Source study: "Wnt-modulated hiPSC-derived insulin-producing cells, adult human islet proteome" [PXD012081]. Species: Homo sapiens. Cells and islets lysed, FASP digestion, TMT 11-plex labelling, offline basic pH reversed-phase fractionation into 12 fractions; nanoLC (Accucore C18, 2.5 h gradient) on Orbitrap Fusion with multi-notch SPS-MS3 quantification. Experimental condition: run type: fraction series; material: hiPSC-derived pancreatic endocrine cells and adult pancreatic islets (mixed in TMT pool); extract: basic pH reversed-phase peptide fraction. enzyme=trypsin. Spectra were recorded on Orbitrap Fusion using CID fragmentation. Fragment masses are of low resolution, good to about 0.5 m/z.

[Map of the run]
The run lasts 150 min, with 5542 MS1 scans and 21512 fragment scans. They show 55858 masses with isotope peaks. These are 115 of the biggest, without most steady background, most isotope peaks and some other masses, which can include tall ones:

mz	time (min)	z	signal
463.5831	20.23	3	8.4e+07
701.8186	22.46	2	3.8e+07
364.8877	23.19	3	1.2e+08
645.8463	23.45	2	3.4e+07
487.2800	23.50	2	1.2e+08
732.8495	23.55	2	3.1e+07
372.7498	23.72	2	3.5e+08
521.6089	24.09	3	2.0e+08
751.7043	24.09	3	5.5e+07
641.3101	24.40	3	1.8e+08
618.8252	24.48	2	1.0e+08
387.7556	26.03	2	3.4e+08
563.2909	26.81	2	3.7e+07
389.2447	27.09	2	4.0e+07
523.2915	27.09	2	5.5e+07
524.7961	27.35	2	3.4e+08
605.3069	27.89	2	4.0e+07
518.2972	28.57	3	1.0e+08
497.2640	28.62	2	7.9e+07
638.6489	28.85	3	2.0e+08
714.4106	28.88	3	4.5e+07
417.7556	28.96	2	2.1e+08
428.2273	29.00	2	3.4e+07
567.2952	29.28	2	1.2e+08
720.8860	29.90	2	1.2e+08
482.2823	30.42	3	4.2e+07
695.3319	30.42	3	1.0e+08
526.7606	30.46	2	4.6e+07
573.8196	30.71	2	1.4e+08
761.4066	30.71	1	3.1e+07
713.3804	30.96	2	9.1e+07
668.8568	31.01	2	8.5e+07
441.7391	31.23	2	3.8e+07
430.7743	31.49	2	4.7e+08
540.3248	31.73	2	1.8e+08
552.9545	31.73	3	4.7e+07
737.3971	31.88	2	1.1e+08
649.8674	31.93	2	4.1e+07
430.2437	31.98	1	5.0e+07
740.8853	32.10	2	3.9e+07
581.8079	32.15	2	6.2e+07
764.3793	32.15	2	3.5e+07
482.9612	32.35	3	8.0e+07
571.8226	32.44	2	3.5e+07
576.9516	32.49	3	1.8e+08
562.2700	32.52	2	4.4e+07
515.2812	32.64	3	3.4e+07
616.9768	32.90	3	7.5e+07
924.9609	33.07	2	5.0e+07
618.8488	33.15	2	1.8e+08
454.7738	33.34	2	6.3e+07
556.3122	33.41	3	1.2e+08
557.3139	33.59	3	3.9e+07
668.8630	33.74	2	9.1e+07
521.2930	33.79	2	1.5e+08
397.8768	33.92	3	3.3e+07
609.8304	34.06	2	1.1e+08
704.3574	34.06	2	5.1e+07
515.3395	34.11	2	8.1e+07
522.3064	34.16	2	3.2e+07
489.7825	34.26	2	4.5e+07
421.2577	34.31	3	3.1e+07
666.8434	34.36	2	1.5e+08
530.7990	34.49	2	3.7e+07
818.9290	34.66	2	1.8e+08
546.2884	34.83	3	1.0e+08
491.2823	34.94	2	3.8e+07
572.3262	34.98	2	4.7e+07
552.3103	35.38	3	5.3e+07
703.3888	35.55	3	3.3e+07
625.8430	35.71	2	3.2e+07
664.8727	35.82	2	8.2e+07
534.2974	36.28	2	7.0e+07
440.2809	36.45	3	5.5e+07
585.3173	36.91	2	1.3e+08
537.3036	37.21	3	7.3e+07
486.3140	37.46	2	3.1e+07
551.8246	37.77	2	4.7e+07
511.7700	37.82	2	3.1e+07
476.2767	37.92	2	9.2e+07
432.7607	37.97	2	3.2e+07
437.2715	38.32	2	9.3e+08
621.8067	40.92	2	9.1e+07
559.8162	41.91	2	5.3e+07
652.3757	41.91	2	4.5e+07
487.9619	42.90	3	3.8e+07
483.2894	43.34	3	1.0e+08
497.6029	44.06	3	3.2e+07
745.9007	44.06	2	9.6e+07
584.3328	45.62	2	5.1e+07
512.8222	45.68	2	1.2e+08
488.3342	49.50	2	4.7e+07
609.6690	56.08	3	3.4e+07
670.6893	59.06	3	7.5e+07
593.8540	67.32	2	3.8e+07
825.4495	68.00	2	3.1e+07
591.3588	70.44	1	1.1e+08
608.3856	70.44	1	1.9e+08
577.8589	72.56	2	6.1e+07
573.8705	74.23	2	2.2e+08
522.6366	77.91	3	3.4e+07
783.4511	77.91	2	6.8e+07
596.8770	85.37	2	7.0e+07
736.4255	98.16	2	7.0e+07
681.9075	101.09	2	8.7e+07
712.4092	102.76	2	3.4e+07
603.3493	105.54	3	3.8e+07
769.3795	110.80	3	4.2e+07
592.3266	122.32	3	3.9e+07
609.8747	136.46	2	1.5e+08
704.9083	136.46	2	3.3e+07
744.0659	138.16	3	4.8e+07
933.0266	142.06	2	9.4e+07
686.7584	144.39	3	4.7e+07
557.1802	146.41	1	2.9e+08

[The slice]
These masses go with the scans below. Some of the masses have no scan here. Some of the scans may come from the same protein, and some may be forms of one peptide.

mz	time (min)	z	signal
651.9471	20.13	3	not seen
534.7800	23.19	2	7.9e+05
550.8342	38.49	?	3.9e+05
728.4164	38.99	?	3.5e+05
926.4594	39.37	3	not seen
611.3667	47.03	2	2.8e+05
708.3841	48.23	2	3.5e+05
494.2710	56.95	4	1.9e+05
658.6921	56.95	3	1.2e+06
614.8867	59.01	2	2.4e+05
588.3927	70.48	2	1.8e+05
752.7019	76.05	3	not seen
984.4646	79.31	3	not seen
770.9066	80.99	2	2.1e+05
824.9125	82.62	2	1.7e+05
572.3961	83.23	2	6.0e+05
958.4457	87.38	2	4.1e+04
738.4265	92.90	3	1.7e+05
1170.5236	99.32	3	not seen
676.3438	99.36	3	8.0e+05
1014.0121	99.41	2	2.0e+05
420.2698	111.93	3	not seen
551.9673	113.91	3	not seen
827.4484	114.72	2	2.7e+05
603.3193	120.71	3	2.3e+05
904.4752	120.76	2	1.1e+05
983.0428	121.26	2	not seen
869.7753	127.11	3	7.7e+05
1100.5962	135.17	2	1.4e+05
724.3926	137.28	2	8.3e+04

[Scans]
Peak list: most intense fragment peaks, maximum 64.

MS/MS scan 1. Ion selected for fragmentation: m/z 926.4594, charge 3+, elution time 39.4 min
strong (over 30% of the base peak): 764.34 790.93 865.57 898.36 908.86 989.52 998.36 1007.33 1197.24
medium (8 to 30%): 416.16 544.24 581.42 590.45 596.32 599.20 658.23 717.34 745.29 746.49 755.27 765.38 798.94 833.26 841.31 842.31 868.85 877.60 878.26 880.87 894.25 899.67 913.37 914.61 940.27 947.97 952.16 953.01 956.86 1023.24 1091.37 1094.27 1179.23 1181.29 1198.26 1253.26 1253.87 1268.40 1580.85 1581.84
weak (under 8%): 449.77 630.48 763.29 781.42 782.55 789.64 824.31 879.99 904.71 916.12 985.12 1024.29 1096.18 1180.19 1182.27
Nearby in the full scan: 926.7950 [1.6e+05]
Ranked matches:
  (tmt)-NHDSSQPTTPSQSSAASTPAPNLPR (confident)
From: Multivesicular body subunit 12B (MVB12B, Q9H7P6)
Annotated peaks: 764.34 = y7, 865.57 = y8, 1580.85 = y16, 790.93 = y16²⁺, 841.31 = y17²⁺, 940.27 = y19²⁺, 898.36 = b6, 449.77 = b6²⁺, 599.20 = b9²⁺, 755.27 = b12²⁺, 798.94 = b13²⁺, 842.31 = b14²⁺, 878.26 = b15²⁺, 913.37 = b16²⁺, 956.86 = b17²⁺, 1007.33 = b18²⁺, 1197.24 = b22²⁺, 1253.87 = b23²⁺, 868.85 = b15-H2O²⁺, 947.97 = b17-H2O²⁺, 998.36 = b18-H2O²⁺, 596.32 = y5 or b3, 1091.37 = b20²⁺ or y22²⁺, 765.38 = y7 13C, 1581.84 = y16 13C

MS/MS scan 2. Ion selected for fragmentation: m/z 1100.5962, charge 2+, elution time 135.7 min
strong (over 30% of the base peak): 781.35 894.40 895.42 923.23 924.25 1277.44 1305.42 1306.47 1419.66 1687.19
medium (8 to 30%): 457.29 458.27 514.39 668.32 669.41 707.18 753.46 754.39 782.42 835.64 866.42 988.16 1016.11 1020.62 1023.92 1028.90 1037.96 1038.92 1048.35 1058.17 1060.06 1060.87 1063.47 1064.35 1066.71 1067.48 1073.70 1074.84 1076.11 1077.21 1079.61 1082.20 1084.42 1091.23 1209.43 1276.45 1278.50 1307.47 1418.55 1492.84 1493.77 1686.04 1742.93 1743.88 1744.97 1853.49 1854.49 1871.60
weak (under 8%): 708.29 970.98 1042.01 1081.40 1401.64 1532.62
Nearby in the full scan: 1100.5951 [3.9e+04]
Ranked matches:
  (tmt)-VQGPGILPGLDSESASSSIR via the M+1 peak (fairly confident)
From: Proton-activated chloride channel (PACC1, Q9H813)
Annotated peaks: 707.18 = y7, 923.23 = y9, 1305.42 = y13, 1418.55 = y14, 1742.93 = y18, 457.29 = b2, 514.39 = b3, 668.32 = b5, 781.35 = b6, 894.40 = b7, 1048.35 = b9, 1276.45 = b11, 1492.84 = b13, 1401.64 = y14-NH3, 753.46 = a6, 866.42 = a7, 1020.62 = a9, 1091.23 = parent-H2O²⁺, 458.27 = b2 13C, 669.41 = b5 13C, 708.29 = y7 13C, 782.42 = b6 13C, 895.42 = b7 13C

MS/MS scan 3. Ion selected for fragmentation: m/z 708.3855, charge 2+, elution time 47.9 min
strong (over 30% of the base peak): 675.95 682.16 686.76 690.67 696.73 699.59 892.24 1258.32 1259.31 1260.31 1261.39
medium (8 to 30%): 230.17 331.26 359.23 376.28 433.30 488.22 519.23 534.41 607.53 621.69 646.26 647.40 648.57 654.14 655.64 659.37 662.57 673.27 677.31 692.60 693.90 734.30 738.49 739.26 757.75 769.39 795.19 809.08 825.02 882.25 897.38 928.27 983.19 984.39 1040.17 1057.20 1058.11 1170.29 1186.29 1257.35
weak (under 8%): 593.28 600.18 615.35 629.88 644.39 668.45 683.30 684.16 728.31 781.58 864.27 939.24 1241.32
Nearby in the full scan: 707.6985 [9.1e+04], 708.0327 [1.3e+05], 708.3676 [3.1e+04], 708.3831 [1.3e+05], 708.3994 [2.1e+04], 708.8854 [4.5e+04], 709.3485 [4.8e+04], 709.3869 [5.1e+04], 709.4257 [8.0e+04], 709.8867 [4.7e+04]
Ranked matches:
  (tmt)-EC(cam)YSLTGK(tmt) (confident)
From: Protein mab-21-like 2 (MAB21L2, Q9Y586)
Annotated peaks: 376.28 = y1, 433.30 = y2, 534.41 = y3, 647.40 = y4, 734.30 = y5, 897.38 = y6, 1057.20 = y7, 519.23 = b2, 682.16 = b3, 769.39 = b4, 882.25 = b5, 983.19 = b6, 1040.17 = b7, 864.27 = b5-H2O, 331.26 = a1, 654.14 = a3, 359.23 = b1 or y1-NH3, 699.59 = parent-H2O²⁺, 648.57 = y4 13C, 683.30 = b3 13C, 1058.11 = y7 13C

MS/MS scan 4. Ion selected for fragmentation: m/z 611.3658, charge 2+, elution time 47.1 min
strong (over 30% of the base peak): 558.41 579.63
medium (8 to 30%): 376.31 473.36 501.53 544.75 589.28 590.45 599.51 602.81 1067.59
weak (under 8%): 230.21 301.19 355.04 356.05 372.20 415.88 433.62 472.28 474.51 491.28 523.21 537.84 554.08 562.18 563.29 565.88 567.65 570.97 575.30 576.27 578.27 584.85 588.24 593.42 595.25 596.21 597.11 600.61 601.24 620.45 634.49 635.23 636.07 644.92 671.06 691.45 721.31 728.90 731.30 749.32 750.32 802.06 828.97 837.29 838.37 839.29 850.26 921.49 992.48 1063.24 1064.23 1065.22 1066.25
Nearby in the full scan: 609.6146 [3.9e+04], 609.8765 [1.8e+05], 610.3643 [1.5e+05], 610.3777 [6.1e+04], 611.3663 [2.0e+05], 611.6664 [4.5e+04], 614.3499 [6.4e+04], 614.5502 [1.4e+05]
Ranked matches:
  (tmt)-AAETFPK(tmt) (confident)
From: Transcription factor Gibbin (AHDC1, Q5TGY3)
Annotated peaks: 376.31 = y1, 620.45 = y3, 921.49 = y6, 301.19 = b1, 372.20 = b2, 501.53 = b3, 749.32 = b5, 473.36 = y2 or a3, 750.32 = b5 13C

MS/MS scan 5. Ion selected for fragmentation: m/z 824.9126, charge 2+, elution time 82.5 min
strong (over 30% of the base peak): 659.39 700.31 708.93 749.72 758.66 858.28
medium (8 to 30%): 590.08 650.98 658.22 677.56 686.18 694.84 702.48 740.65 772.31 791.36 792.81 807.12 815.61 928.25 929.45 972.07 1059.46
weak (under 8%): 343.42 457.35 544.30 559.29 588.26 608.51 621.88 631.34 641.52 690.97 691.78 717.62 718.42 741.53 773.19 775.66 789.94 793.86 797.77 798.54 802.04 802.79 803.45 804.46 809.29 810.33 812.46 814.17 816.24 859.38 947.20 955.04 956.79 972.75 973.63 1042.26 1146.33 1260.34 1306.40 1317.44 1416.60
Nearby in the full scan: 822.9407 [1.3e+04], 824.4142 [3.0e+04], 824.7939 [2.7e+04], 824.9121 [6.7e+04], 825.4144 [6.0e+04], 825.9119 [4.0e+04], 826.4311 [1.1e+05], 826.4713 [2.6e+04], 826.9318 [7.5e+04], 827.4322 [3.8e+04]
Ranked matches:
  (tmt)-INMNGVNSSNGVVD (confident)
From: Ubiquitin-conjugating enzyme E2 variant 1 (UBE2V1, Q13404)
Annotated peaks: 590.08 = y6, 791.36 = y8, 1306.40 = y13, 457.35 = b2, 588.26 = b3, 702.48 = b4, 858.28 = b6, 1059.46 = b8, 1146.33 = b9, 1260.34 = b10, 1317.44 = b11, 1416.60 = b12, 929.45 = y10-H2O, 815.61 = parent-H2O²⁺, 859.38 = b6 13C

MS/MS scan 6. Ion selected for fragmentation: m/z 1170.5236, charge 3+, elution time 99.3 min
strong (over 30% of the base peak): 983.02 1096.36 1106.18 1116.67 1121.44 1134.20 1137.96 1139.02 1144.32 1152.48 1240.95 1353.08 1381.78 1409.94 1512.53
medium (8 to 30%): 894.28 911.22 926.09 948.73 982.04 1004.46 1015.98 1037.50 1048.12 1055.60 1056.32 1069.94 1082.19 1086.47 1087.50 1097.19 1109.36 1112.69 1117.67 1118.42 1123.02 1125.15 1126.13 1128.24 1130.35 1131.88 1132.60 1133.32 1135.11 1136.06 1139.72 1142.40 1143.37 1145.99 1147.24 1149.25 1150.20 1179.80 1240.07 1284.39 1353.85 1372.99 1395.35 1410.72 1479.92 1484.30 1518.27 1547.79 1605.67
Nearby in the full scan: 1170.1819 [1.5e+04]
Ranked matches:
  NWDAGFGGPGASSNPC(cam)SDSYHGPSANSEVEVK(tmt) (tentative)
From: Carboxypeptidase A2 (CPA2, P48052), if the peptide is right
Annotated peaks: 1048.12 = y17²⁺, 1096.36 = y18²⁺, 1240.95 = y21²⁺, 1353.08 = y24²⁺, 1381.78 = y25²⁺, 1409.94 = y26²⁺, 1512.53 = y28²⁺, 1547.79 = y29²⁺, 1518.27 = b30²⁺

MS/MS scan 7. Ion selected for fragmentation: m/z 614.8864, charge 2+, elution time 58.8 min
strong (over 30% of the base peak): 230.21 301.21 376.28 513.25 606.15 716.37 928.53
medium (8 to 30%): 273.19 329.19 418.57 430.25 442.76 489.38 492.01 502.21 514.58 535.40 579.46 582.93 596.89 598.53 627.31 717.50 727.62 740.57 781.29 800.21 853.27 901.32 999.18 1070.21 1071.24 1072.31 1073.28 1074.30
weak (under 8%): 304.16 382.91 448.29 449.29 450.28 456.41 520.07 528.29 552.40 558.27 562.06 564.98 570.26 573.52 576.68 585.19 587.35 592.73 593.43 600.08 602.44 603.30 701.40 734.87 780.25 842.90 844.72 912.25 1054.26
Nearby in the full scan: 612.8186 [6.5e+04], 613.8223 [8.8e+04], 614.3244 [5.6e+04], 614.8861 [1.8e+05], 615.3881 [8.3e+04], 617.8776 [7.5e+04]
Ranked matches:
  (tmt)-APDNIIK(tmt) (confident)
From: GON-4-like protein (GON4L, Q3T8J9) (or a close relative)
Annotated peaks: 376.28 = y1, 489.38 = y2, 602.44 = y3, 716.37 = y4, 928.53 = y6, 301.21 = b1, 513.25 = b3, 627.31 = b4, 273.19 = a1, 606.15 = parent-H2O²⁺, 717.50 = y4 13C

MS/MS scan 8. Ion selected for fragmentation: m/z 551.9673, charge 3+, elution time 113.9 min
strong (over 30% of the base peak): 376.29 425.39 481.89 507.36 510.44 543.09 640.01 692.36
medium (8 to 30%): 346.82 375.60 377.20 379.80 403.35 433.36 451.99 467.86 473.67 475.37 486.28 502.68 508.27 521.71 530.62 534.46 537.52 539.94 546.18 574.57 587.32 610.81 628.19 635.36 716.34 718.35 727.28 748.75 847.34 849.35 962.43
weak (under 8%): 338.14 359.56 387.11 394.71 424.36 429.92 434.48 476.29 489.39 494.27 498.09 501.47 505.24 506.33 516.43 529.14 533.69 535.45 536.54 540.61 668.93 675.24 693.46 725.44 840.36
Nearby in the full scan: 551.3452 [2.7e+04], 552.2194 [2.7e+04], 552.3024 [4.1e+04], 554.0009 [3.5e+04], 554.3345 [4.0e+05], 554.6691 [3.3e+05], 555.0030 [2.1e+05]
Ranked matches:
  (tmt)-TLNC(cam)MIGQMK(tmt) (confident)
From: Exocyst complex component 5 (EXOC5, O00471)
Annotated peaks: 376.29 = y1, 507.36 = y2, 635.36 = y3, 692.36 = y4, 346.82 = y4²⁺, 403.35 = y5²⁺, 718.35 = b4, 849.35 = b5, 425.39 = b5²⁺, 962.43 = b6, 481.89 = b6²⁺, 510.44 = b7²⁺, 574.57 = b8²⁺, 640.01 = b9²⁺, 546.18 = parent-H2O³⁺, 377.20 = y1 13C, 508.27 = y2 13C, 693.46 = y4 13C

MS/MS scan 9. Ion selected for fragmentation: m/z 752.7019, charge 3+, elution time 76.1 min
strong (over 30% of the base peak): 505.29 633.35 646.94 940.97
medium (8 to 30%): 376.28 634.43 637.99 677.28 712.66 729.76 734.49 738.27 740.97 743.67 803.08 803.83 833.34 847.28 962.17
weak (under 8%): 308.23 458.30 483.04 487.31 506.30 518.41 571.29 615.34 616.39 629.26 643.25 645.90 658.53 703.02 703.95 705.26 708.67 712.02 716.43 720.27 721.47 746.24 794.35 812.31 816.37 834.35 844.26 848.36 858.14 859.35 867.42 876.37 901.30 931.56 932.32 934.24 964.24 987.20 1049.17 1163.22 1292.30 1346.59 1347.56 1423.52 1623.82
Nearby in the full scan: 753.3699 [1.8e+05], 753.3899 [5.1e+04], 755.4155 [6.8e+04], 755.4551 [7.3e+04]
Ranked matches:
  (tmt)-EC(cam)SAGLDSNEMSLQEK(tmt) (confident)
From: HEAT repeat-containing protein 3 (HEATR3, Q7Z4Q2)
Annotated peaks: 376.28 = y1, 505.29 = y2, 633.35 = y3, 746.24 = y4, 833.34 = y5, 705.26 = y10²⁺, 677.28 = b4, 734.49 = b5, 847.28 = b6, 962.17 = b7, 1292.30 = b10, 646.94 = b10²⁺, 1423.52 = b11, 712.66 = b11²⁺, 1623.82 = b13, 812.31 = b13²⁺, 876.37 = b14²⁺, 940.97 = b15²⁺, 487.31 = y2-H2O, 615.34 = y3-H2O, 816.37 = y5-NH3, 637.99 = b10-H2O²⁺, 867.42 = b14-H2O²⁺, 803.83 = b13-H2O²⁺ or b13-NH3²⁺, 506.30 = y2 13C, 634.43 = y3 13C, 834.35 = y5 13C, 848.36 = b6 13C

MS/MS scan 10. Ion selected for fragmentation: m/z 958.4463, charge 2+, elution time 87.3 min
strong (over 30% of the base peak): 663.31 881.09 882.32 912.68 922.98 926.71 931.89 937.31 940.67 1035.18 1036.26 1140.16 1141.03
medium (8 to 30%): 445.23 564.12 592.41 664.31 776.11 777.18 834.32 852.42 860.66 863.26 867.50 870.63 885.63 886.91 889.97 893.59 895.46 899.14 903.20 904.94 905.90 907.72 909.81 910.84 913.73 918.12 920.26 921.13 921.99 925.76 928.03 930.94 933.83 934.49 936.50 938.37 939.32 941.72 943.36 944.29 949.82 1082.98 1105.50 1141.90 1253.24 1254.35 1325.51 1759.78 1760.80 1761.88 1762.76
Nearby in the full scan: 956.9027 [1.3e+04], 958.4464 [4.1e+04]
Ranked matches:
  (tmt)-GSAFAIGSDGLC(cam)C(cam)Q(deam)SR (leaning)
From: ATP-dependent RNA helicase DDX1 (DDX1, Q92499), if the peptide is right
Annotated peaks: 881.09 = y7, 1082.98 = y9, 1140.16 = y10, 1253.24 = y11, 445.23 = b3, 663.31 = b5, 776.11 = b6, 920.26 = b8, 1035.18 = b9, 564.12 = a4, 921.13 = b8 13C

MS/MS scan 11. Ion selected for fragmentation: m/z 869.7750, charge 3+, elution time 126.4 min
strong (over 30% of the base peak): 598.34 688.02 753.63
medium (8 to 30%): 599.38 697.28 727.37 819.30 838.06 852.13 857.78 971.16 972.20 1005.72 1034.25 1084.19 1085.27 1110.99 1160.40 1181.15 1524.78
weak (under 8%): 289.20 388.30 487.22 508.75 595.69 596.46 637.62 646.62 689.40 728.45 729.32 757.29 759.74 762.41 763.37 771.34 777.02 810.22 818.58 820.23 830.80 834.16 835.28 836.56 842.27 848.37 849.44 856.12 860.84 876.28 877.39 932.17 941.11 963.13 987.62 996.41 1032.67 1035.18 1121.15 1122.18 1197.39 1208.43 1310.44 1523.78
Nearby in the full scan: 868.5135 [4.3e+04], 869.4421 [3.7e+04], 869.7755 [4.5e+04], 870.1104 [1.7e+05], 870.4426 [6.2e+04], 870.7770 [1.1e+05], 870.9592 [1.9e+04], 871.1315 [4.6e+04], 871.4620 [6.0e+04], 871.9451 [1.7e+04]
Ranked matches:
  (tmt)-QQQDFSASSTTILDEEPIVNR (confident)
From: U4/U6.U5 tri-snRNP-associated protein 1 (SART1, O43290)
Annotated peaks: 598.34 = y5, 727.37 = y6, 856.12 = y7, 971.16 = y8, 1084.19 = y9, 1197.39 = y10, 963.13 = b6, 1034.25 = b7, 1121.15 = b8, 1208.43 = b9, 762.41 = b12²⁺, 819.30 = b13²⁺, 1005.72 = b16²⁺, 1110.99 = b18²⁺, 1160.40 = b19²⁺, 753.63 = b12-H2O²⁺, 996.41 = b16-H2O²⁺, 697.28 = b11-NH3²⁺ or b11-H2O²⁺, 857.78 = y16-NH3²⁺ or y16-H2O²⁺, 728.45 = y6 13C, 972.20 = y8 13C, 1035.18 = b7 13C

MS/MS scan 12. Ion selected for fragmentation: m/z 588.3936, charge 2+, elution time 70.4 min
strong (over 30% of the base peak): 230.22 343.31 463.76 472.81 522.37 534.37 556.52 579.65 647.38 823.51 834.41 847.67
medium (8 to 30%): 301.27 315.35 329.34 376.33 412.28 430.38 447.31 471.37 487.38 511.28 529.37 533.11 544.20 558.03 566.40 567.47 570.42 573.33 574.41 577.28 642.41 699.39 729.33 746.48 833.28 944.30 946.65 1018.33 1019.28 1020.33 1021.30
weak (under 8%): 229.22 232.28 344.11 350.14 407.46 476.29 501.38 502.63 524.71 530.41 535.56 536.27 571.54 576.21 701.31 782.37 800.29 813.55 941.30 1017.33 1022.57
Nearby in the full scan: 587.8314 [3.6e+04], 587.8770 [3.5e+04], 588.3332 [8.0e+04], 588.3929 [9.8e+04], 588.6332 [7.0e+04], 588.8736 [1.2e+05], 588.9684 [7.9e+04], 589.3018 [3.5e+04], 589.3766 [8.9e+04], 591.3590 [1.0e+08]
Ranked matches:
  (tmt)-VTVLSAK(tmt) (confident)
From: Platelet-derived growth factor receptor-like protein (PDGFRL, Q15198)
Annotated peaks: 376.33 = y1, 447.31 = y2, 534.37 = y3, 647.38 = y4, 746.48 = y5, 847.67 = y6, 329.34 = b1, 430.38 = b2, 529.37 = b3, 642.41 = b4, 412.28 = b2-H2O, 511.28 = b3-H2O, 782.37 = b6-H2O, 301.27 = a1, 501.38 = a3, 579.65 = parent-H2O²⁺, 530.41 = b3 13C, 535.56 = y3 13C

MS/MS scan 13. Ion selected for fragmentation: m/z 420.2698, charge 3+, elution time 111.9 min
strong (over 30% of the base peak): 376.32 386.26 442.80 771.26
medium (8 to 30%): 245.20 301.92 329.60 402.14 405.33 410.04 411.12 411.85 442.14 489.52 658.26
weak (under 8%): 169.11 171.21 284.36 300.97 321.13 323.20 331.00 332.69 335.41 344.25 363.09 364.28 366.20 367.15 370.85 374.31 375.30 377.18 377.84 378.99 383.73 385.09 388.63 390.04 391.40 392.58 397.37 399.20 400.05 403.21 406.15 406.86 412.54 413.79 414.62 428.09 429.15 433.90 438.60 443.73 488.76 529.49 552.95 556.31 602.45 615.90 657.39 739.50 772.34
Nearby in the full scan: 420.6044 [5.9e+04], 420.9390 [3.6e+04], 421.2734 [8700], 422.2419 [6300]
Ranked matches:
  (tmt)-ERSPALK(tmt) (tentative)
  (tmt)-VC(cam)IPALK(tmt) (doubtful)
Another sequence also explains some of the peaks.
Annotated peaks (first sequence): 376.32 = y1, 489.52 = y2, 245.20 = y2²⁺, 657.39 = y4, 329.60 = y4²⁺, 602.45 = b3, 301.92 = b3²⁺, 442.14 = b6²⁺ or y6-H2O²⁺, 377.18 = y1 13C

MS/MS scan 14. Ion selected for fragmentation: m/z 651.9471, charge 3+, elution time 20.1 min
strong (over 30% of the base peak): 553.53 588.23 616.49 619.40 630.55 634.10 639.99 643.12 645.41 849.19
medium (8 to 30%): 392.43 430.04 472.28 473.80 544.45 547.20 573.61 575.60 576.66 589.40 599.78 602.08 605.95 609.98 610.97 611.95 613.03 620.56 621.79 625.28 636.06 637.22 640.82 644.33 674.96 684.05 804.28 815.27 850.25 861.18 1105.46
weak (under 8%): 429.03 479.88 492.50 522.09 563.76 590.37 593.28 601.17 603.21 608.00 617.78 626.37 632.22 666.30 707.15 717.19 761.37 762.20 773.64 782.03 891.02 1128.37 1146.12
Ranked matches:
  (tmt)-AC(cam)NC(cam)NPM(ox)GSEPVGC(cam)R (confident)
From: Laminin subunit gamma-2 (LAMC2, Q13753)
Annotated peaks: 392.43 = y3, 588.23 = y5, 804.28 = y7, 1105.46 = y10, 553.53 = y10²⁺, 849.19 = b5, 619.40 = b9²⁺, 684.05 = b10²⁺, 782.03 = b12²⁺, 544.45 = y10-H2O²⁺, 674.96 = b10-H2O²⁺, 547.20 = b7²⁺ or a3, 589.40 = y5 13C, 850.25 = b5 13C

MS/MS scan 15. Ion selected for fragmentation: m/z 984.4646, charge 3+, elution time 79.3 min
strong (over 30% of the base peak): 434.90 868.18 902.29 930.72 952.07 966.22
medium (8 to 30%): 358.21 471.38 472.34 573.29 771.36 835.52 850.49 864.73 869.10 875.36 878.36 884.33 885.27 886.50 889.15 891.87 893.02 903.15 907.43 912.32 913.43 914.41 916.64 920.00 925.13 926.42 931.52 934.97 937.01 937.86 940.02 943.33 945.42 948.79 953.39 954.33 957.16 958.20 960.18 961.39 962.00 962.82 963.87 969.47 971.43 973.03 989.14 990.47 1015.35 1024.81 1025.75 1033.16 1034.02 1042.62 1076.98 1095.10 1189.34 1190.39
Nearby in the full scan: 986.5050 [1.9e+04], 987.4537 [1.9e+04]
Ranked matches:
  (tmt)-NSPSSSLSPGSGGTDSDSSFPPTPTAER (fairly confident)
From: Calmin (CLMN, Q96JQ2)
Annotated peaks: 573.29 = y5, 771.36 = y7, 868.18 = y8, 434.90 = y8²⁺, 1015.35 = y9, 1189.34 = y11, 902.29 = b7, 1042.62 = b20²⁺, 884.33 = b7-H2O, 885.27 = b7-NH3, 869.10 = y8 13C, 903.15 = b7 13C

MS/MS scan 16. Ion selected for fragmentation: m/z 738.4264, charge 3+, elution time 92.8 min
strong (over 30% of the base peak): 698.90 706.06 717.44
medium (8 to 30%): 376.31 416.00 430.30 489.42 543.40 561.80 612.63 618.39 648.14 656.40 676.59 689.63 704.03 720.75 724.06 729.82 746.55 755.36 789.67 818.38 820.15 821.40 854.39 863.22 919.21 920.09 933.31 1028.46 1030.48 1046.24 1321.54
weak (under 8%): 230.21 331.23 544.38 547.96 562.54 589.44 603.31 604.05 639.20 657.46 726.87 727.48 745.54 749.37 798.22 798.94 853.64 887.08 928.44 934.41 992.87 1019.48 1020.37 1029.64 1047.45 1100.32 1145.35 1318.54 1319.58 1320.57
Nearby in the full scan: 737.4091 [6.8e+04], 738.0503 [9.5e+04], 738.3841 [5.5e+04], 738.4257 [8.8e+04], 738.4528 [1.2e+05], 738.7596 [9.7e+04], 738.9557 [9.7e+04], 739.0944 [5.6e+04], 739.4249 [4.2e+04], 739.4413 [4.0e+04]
Ranked matches:
  (tmt)-QK(tmt)DYETATLSEIK(tmt) (confident)
From: Alpha-actinin-1 (ACTN1, P12814)
Annotated peaks: 376.31 = y1, 489.42 = y2, 618.39 = y3, 818.38 = y5, 928.44 = y12²⁺, 416.00 = b3²⁺, 561.80 = b5²⁺, 612.63 = b6²⁺, 648.14 = b7²⁺, 755.36 = b9²⁺, 863.22 = b11²⁺, 603.31 = b6-H2O²⁺, 689.63 = b8-H2O²⁺, 789.67 = b10-H2O²⁺

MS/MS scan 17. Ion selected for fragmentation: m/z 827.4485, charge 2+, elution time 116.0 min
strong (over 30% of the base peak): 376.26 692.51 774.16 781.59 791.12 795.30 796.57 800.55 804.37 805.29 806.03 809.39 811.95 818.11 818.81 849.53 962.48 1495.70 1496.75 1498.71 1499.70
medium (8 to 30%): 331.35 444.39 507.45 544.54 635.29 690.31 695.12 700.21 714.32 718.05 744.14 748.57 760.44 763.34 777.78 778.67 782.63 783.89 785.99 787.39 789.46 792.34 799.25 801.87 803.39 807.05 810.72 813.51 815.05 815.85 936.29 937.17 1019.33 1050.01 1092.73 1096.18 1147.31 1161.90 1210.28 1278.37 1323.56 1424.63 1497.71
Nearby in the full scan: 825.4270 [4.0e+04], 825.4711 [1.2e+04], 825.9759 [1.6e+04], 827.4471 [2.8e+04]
Same neutral mass as scan 8, at another charge, but 2 min later. Recurring here: that scan's b5, b6, y1, y2, y3 and y4.
Ranked matches:
  (tmt)-TLNC(cam)MIGQMK(tmt) (confident)
From: Exocyst complex component 5 (EXOC5, O00471)
Annotated peaks: 376.26 = y1, 507.45 = y2, 635.29 = y3, 692.51 = y4, 805.29 = y5, 936.29 = y6, 1323.56 = y9, 331.35 = b1, 444.39 = b2, 849.53 = b5, 962.48 = b6, 1019.33 = b7, 700.21 = b4-H2O, 690.31 = a4, 818.81 = parent-H2O²⁺, 937.17 = y6 13C

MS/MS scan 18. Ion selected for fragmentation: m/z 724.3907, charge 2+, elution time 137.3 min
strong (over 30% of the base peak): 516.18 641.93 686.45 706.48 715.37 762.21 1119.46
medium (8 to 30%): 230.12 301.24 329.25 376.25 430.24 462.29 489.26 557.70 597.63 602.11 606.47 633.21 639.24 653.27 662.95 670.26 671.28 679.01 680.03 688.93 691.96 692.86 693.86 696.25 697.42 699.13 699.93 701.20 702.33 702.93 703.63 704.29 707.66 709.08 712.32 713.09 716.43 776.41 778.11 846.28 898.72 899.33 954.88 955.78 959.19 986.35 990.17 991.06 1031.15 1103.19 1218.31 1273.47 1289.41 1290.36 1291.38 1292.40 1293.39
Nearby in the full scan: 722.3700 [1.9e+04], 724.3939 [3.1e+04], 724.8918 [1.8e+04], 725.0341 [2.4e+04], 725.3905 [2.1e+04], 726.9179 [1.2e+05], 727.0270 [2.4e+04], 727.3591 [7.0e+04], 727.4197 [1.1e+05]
Ranked matches:
  (tmt)-VC(cam)LC(cam)PMIIGR (confident)
From: General transcription and DNA repair factor IIH helicase subunit XPD (ERCC2, P18074)
Annotated peaks: 686.45 = y6, 846.28 = y7, 1119.46 = y9, 329.25 = b1, 489.26 = b2, 602.11 = b3, 762.21 = b4, 990.17 = b6, 1273.47 = b9, 301.24 = a1, 715.37 = parent-H2O²⁺, 991.06 = b6 13C

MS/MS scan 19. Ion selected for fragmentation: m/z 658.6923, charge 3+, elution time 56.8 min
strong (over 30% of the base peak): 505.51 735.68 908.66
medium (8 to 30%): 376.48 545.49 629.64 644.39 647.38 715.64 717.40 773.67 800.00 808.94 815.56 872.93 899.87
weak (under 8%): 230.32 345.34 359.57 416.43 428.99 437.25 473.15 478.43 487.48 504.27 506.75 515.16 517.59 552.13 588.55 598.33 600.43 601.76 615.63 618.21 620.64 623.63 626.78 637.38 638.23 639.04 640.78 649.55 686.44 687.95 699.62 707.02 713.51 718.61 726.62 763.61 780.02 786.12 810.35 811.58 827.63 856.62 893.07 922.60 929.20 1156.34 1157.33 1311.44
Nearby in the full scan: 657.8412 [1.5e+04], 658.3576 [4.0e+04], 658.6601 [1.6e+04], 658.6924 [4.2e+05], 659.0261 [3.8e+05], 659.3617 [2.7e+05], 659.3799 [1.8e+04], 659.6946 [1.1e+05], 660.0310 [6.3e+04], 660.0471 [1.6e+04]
Ranked matches:
  (tmt)-DAEDIVGTARPDEK(tmt) (confident)
From: Alpha-actinin-1 (ACTN1, P12814)
Annotated peaks: 376.48 = y1, 505.51 = y2, 717.40 = y4, 473.15 = y6²⁺, 601.76 = y9²⁺, 715.64 = y11²⁺, 780.02 = y12²⁺, 815.56 = y13²⁺, 345.34 = b1, 416.43 = b2, 545.49 = b3, 773.67 = b5, 872.93 = b6, 629.64 = b10²⁺, 735.68 = b12²⁺, 800.00 = b13²⁺, 487.48 = y2-H2O, 699.62 = y4-H2O, 856.62 = y5-NH3, 517.59 = a3

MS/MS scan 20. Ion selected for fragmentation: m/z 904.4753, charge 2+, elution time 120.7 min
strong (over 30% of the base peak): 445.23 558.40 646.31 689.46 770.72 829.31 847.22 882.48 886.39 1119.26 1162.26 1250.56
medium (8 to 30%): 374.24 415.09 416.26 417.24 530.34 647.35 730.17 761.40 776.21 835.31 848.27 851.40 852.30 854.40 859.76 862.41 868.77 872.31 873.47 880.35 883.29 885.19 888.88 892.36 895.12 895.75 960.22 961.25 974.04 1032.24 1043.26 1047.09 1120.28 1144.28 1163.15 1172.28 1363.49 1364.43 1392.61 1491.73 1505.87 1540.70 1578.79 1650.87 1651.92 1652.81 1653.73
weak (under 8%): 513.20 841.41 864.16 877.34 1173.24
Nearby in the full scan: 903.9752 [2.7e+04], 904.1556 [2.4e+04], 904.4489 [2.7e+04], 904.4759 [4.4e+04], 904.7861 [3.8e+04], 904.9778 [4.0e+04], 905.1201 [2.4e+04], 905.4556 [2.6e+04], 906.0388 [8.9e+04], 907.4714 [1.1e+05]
Ranked matches:
  (tmt)-SGAIMSALSDTEIQR (confident)
From: Liprin-alpha-1 (PPFIA1, Q13136) (or a close relative)
Annotated peaks: 416.26 = y3, 646.31 = y5, 761.40 = y6, 1032.24 = y9, 1119.26 = y10, 1250.56 = y11, 1363.49 = y12, 1491.73 = y14, 374.24 = b2, 445.23 = b3, 558.40 = b4, 689.46 = b5, 776.21 = b6, 847.22 = b7, 1162.26 = b10, 1392.61 = b12, 829.31 = b7-H2O, 417.24 = a3, 530.34 = a4, 647.35 = y5 13C, 1120.28 = y10 13C, 1163.15 = b10 13C, 1364.43 = y12 13C

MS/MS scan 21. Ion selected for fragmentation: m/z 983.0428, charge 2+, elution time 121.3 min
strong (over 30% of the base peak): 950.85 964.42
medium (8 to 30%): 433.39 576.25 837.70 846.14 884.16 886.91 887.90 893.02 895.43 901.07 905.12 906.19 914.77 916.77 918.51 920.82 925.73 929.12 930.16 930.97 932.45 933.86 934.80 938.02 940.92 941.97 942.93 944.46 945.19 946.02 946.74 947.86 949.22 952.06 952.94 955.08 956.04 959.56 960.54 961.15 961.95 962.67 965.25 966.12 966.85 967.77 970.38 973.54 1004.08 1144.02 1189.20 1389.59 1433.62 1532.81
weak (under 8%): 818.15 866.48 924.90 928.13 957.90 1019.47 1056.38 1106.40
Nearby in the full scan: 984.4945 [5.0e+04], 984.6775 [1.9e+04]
Ranked matches:
  (tmt)-GSSDELQC(cam)TLLVGK(tmt) (fairly confident)
From: RIMS-binding protein 2 (RIMBP2, O15034)
Annotated peaks: 433.39 = y2, 1019.47 = y7, 1389.59 = y10, 576.25 = b4, 818.15 = b6, 1106.40 = b8, 1433.62 = b11, 1532.81 = b12

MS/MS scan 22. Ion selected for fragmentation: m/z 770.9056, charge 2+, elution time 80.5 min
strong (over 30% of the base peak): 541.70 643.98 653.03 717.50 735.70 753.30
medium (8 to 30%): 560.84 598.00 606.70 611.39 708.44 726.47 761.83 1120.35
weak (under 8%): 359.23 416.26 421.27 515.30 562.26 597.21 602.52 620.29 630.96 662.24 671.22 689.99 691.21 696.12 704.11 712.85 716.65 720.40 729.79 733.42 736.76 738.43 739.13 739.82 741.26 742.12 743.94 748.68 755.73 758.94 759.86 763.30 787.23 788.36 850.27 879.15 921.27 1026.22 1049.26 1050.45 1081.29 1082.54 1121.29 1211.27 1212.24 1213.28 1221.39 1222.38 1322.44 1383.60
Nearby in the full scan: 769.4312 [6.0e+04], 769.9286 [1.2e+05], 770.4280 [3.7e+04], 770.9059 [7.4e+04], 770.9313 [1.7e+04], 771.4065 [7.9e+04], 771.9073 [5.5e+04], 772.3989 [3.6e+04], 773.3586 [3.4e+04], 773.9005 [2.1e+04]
Ranked matches:
  (tmt)-SVVFTSAQATTEA (confident)
From: Carbonic anhydrase 14 (CA14, Q9ULX7)
Annotated peaks: 691.21 = y7, 879.15 = y9, 1026.22 = y10, 515.30 = b3, 662.24 = b4, 763.30 = b5, 850.27 = b6, 921.27 = b7, 1049.26 = b8, 1120.35 = b9, 1221.39 = b10, 1322.44 = b11, 643.98 = b4-H2O, 761.83 = parent-H2O²⁺, 1050.45 = b8 13C, 1121.29 = b9 13C, 1222.38 = b10 13C

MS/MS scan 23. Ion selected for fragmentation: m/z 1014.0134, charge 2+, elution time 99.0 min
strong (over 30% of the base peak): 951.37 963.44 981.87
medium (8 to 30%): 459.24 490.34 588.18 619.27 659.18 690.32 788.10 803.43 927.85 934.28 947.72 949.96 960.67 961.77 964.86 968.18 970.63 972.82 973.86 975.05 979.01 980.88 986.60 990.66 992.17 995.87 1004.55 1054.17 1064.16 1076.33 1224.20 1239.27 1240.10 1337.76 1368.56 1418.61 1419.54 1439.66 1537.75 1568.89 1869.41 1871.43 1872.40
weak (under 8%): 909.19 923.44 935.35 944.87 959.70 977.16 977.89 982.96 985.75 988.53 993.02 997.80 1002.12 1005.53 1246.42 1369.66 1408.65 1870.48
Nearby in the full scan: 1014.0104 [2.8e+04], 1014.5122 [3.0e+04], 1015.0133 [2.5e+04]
Ranked matches:
  (tmt)-NDEAEYIC(cam)IAENK(tmt) (confident)
From: Neural cell adhesion molecule 1 (NCAM1, P13591)
Annotated peaks: 490.34 = y2, 619.27 = y3, 690.32 = y4, 803.43 = y5, 963.44 = y6, 1076.33 = y7, 1368.56 = y9, 1439.66 = y10, 1568.89 = y11, 459.24 = b2, 588.18 = b3, 659.18 = b4, 788.10 = b5, 951.37 = b6, 1337.76 = b9, 1408.65 = b10, 1537.75 = b11, 934.28 = b6-NH3, 923.44 = a6, 1369.66 = y9 13C

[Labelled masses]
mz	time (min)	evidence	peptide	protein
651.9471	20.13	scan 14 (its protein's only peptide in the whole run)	(tmt)-AC(cam)NC(cam)NPM(ox)GSEPVGC(cam)R	LAMC2 (rests on one peptide)
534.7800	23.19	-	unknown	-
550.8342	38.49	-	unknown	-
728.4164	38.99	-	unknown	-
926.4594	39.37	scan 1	(tmt)-NHDSSQPTTPSQSSAASTPAPNLPR	MVB12B
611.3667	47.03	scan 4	(tmt)-AAETFPK(tmt)	AHDC1
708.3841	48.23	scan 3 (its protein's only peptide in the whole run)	(tmt)-EC(cam)YSLTGK(tmt)	MAB21L2 (rests on one peptide)
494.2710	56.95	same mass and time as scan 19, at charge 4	(tmt)-DAEDIVGTARPDEK(tmt)	ACTN1
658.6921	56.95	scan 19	(tmt)-DAEDIVGTARPDEK(tmt)	ACTN1
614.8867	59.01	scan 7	(tmt)-APDNIIK(tmt)	GON4L (or a close relative)
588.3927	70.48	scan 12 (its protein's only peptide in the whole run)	(tmt)-VTVLSAK(tmt)	PDGFRL (rests on one peptide)
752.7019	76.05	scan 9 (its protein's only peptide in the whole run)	(tmt)-EC(cam)SAGLDSNEMSLQEK(tmt)	HEATR3 (rests on one peptide)
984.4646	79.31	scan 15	(tmt)-NSPSSSLSPGSGGTDSDSSFPPTPTAER	CLMN
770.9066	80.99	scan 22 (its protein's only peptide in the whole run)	(tmt)-SVVFTSAQATTEA	CA14 (rests on one peptide)
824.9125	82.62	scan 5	(tmt)-INMNGVNSSNGVVD	UBE2V1
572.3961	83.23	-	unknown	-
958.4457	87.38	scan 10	(tmt)-GSAFAIGSDGLC(cam)C(cam)Q(deam)SR (uncertain)	DDX1, if the peptide is right
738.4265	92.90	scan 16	(tmt)-QK(tmt)DYETATLSEIK(tmt)	ACTN1
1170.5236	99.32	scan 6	NWDAGFGGPGASSNPC(cam)SDSYHGPSANSEVEVK(tmt) (uncertain)	CPA2, if the peptide is right
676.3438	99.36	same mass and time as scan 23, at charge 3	(tmt)-NDEAEYIC(cam)IAENK(tmt)	NCAM1
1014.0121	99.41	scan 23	(tmt)-NDEAEYIC(cam)IAENK(tmt)	NCAM1
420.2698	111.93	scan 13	(tmt)-ERSPALK(tmt) (only a guess)	-
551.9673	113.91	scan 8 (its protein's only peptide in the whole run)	(tmt)-TLNC(cam)MIGQMK(tmt)	EXOC5 (rests on one peptide)
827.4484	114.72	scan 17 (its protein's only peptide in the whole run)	(tmt)-TLNC(cam)MIGQMK(tmt)	EXOC5 (rests on one peptide)
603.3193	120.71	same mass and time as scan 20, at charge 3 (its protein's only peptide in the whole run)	(tmt)-SGAIMSALSDTEIQR	PPFIA1 (or a close relative) (rests on one peptide)
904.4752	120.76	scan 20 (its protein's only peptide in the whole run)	(tmt)-SGAIMSALSDTEIQR	PPFIA1 (or a close relative) (rests on one peptide)
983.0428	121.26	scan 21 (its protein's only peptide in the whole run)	(tmt)-GSSDELQC(cam)TLLVGK(tmt)	RIMBP2 (rests on one peptide)
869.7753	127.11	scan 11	(tmt)-QQQDFSASSTTILDEEPIVNR	SART1
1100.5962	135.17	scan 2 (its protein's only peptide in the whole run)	(tmt)-VQGPGILPGLDSESASSSIR via the M+1 peak	PACC1 (rests on one peptide)
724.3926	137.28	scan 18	(tmt)-VC(cam)LC(cam)PMIIGR	ERCC2

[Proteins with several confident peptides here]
- Scans 16 and 19: 2 peptides of Alpha-actinin-1 (ACTN1, P12814). These scans cover residues 223-236 and 419-431 of its 892 residues.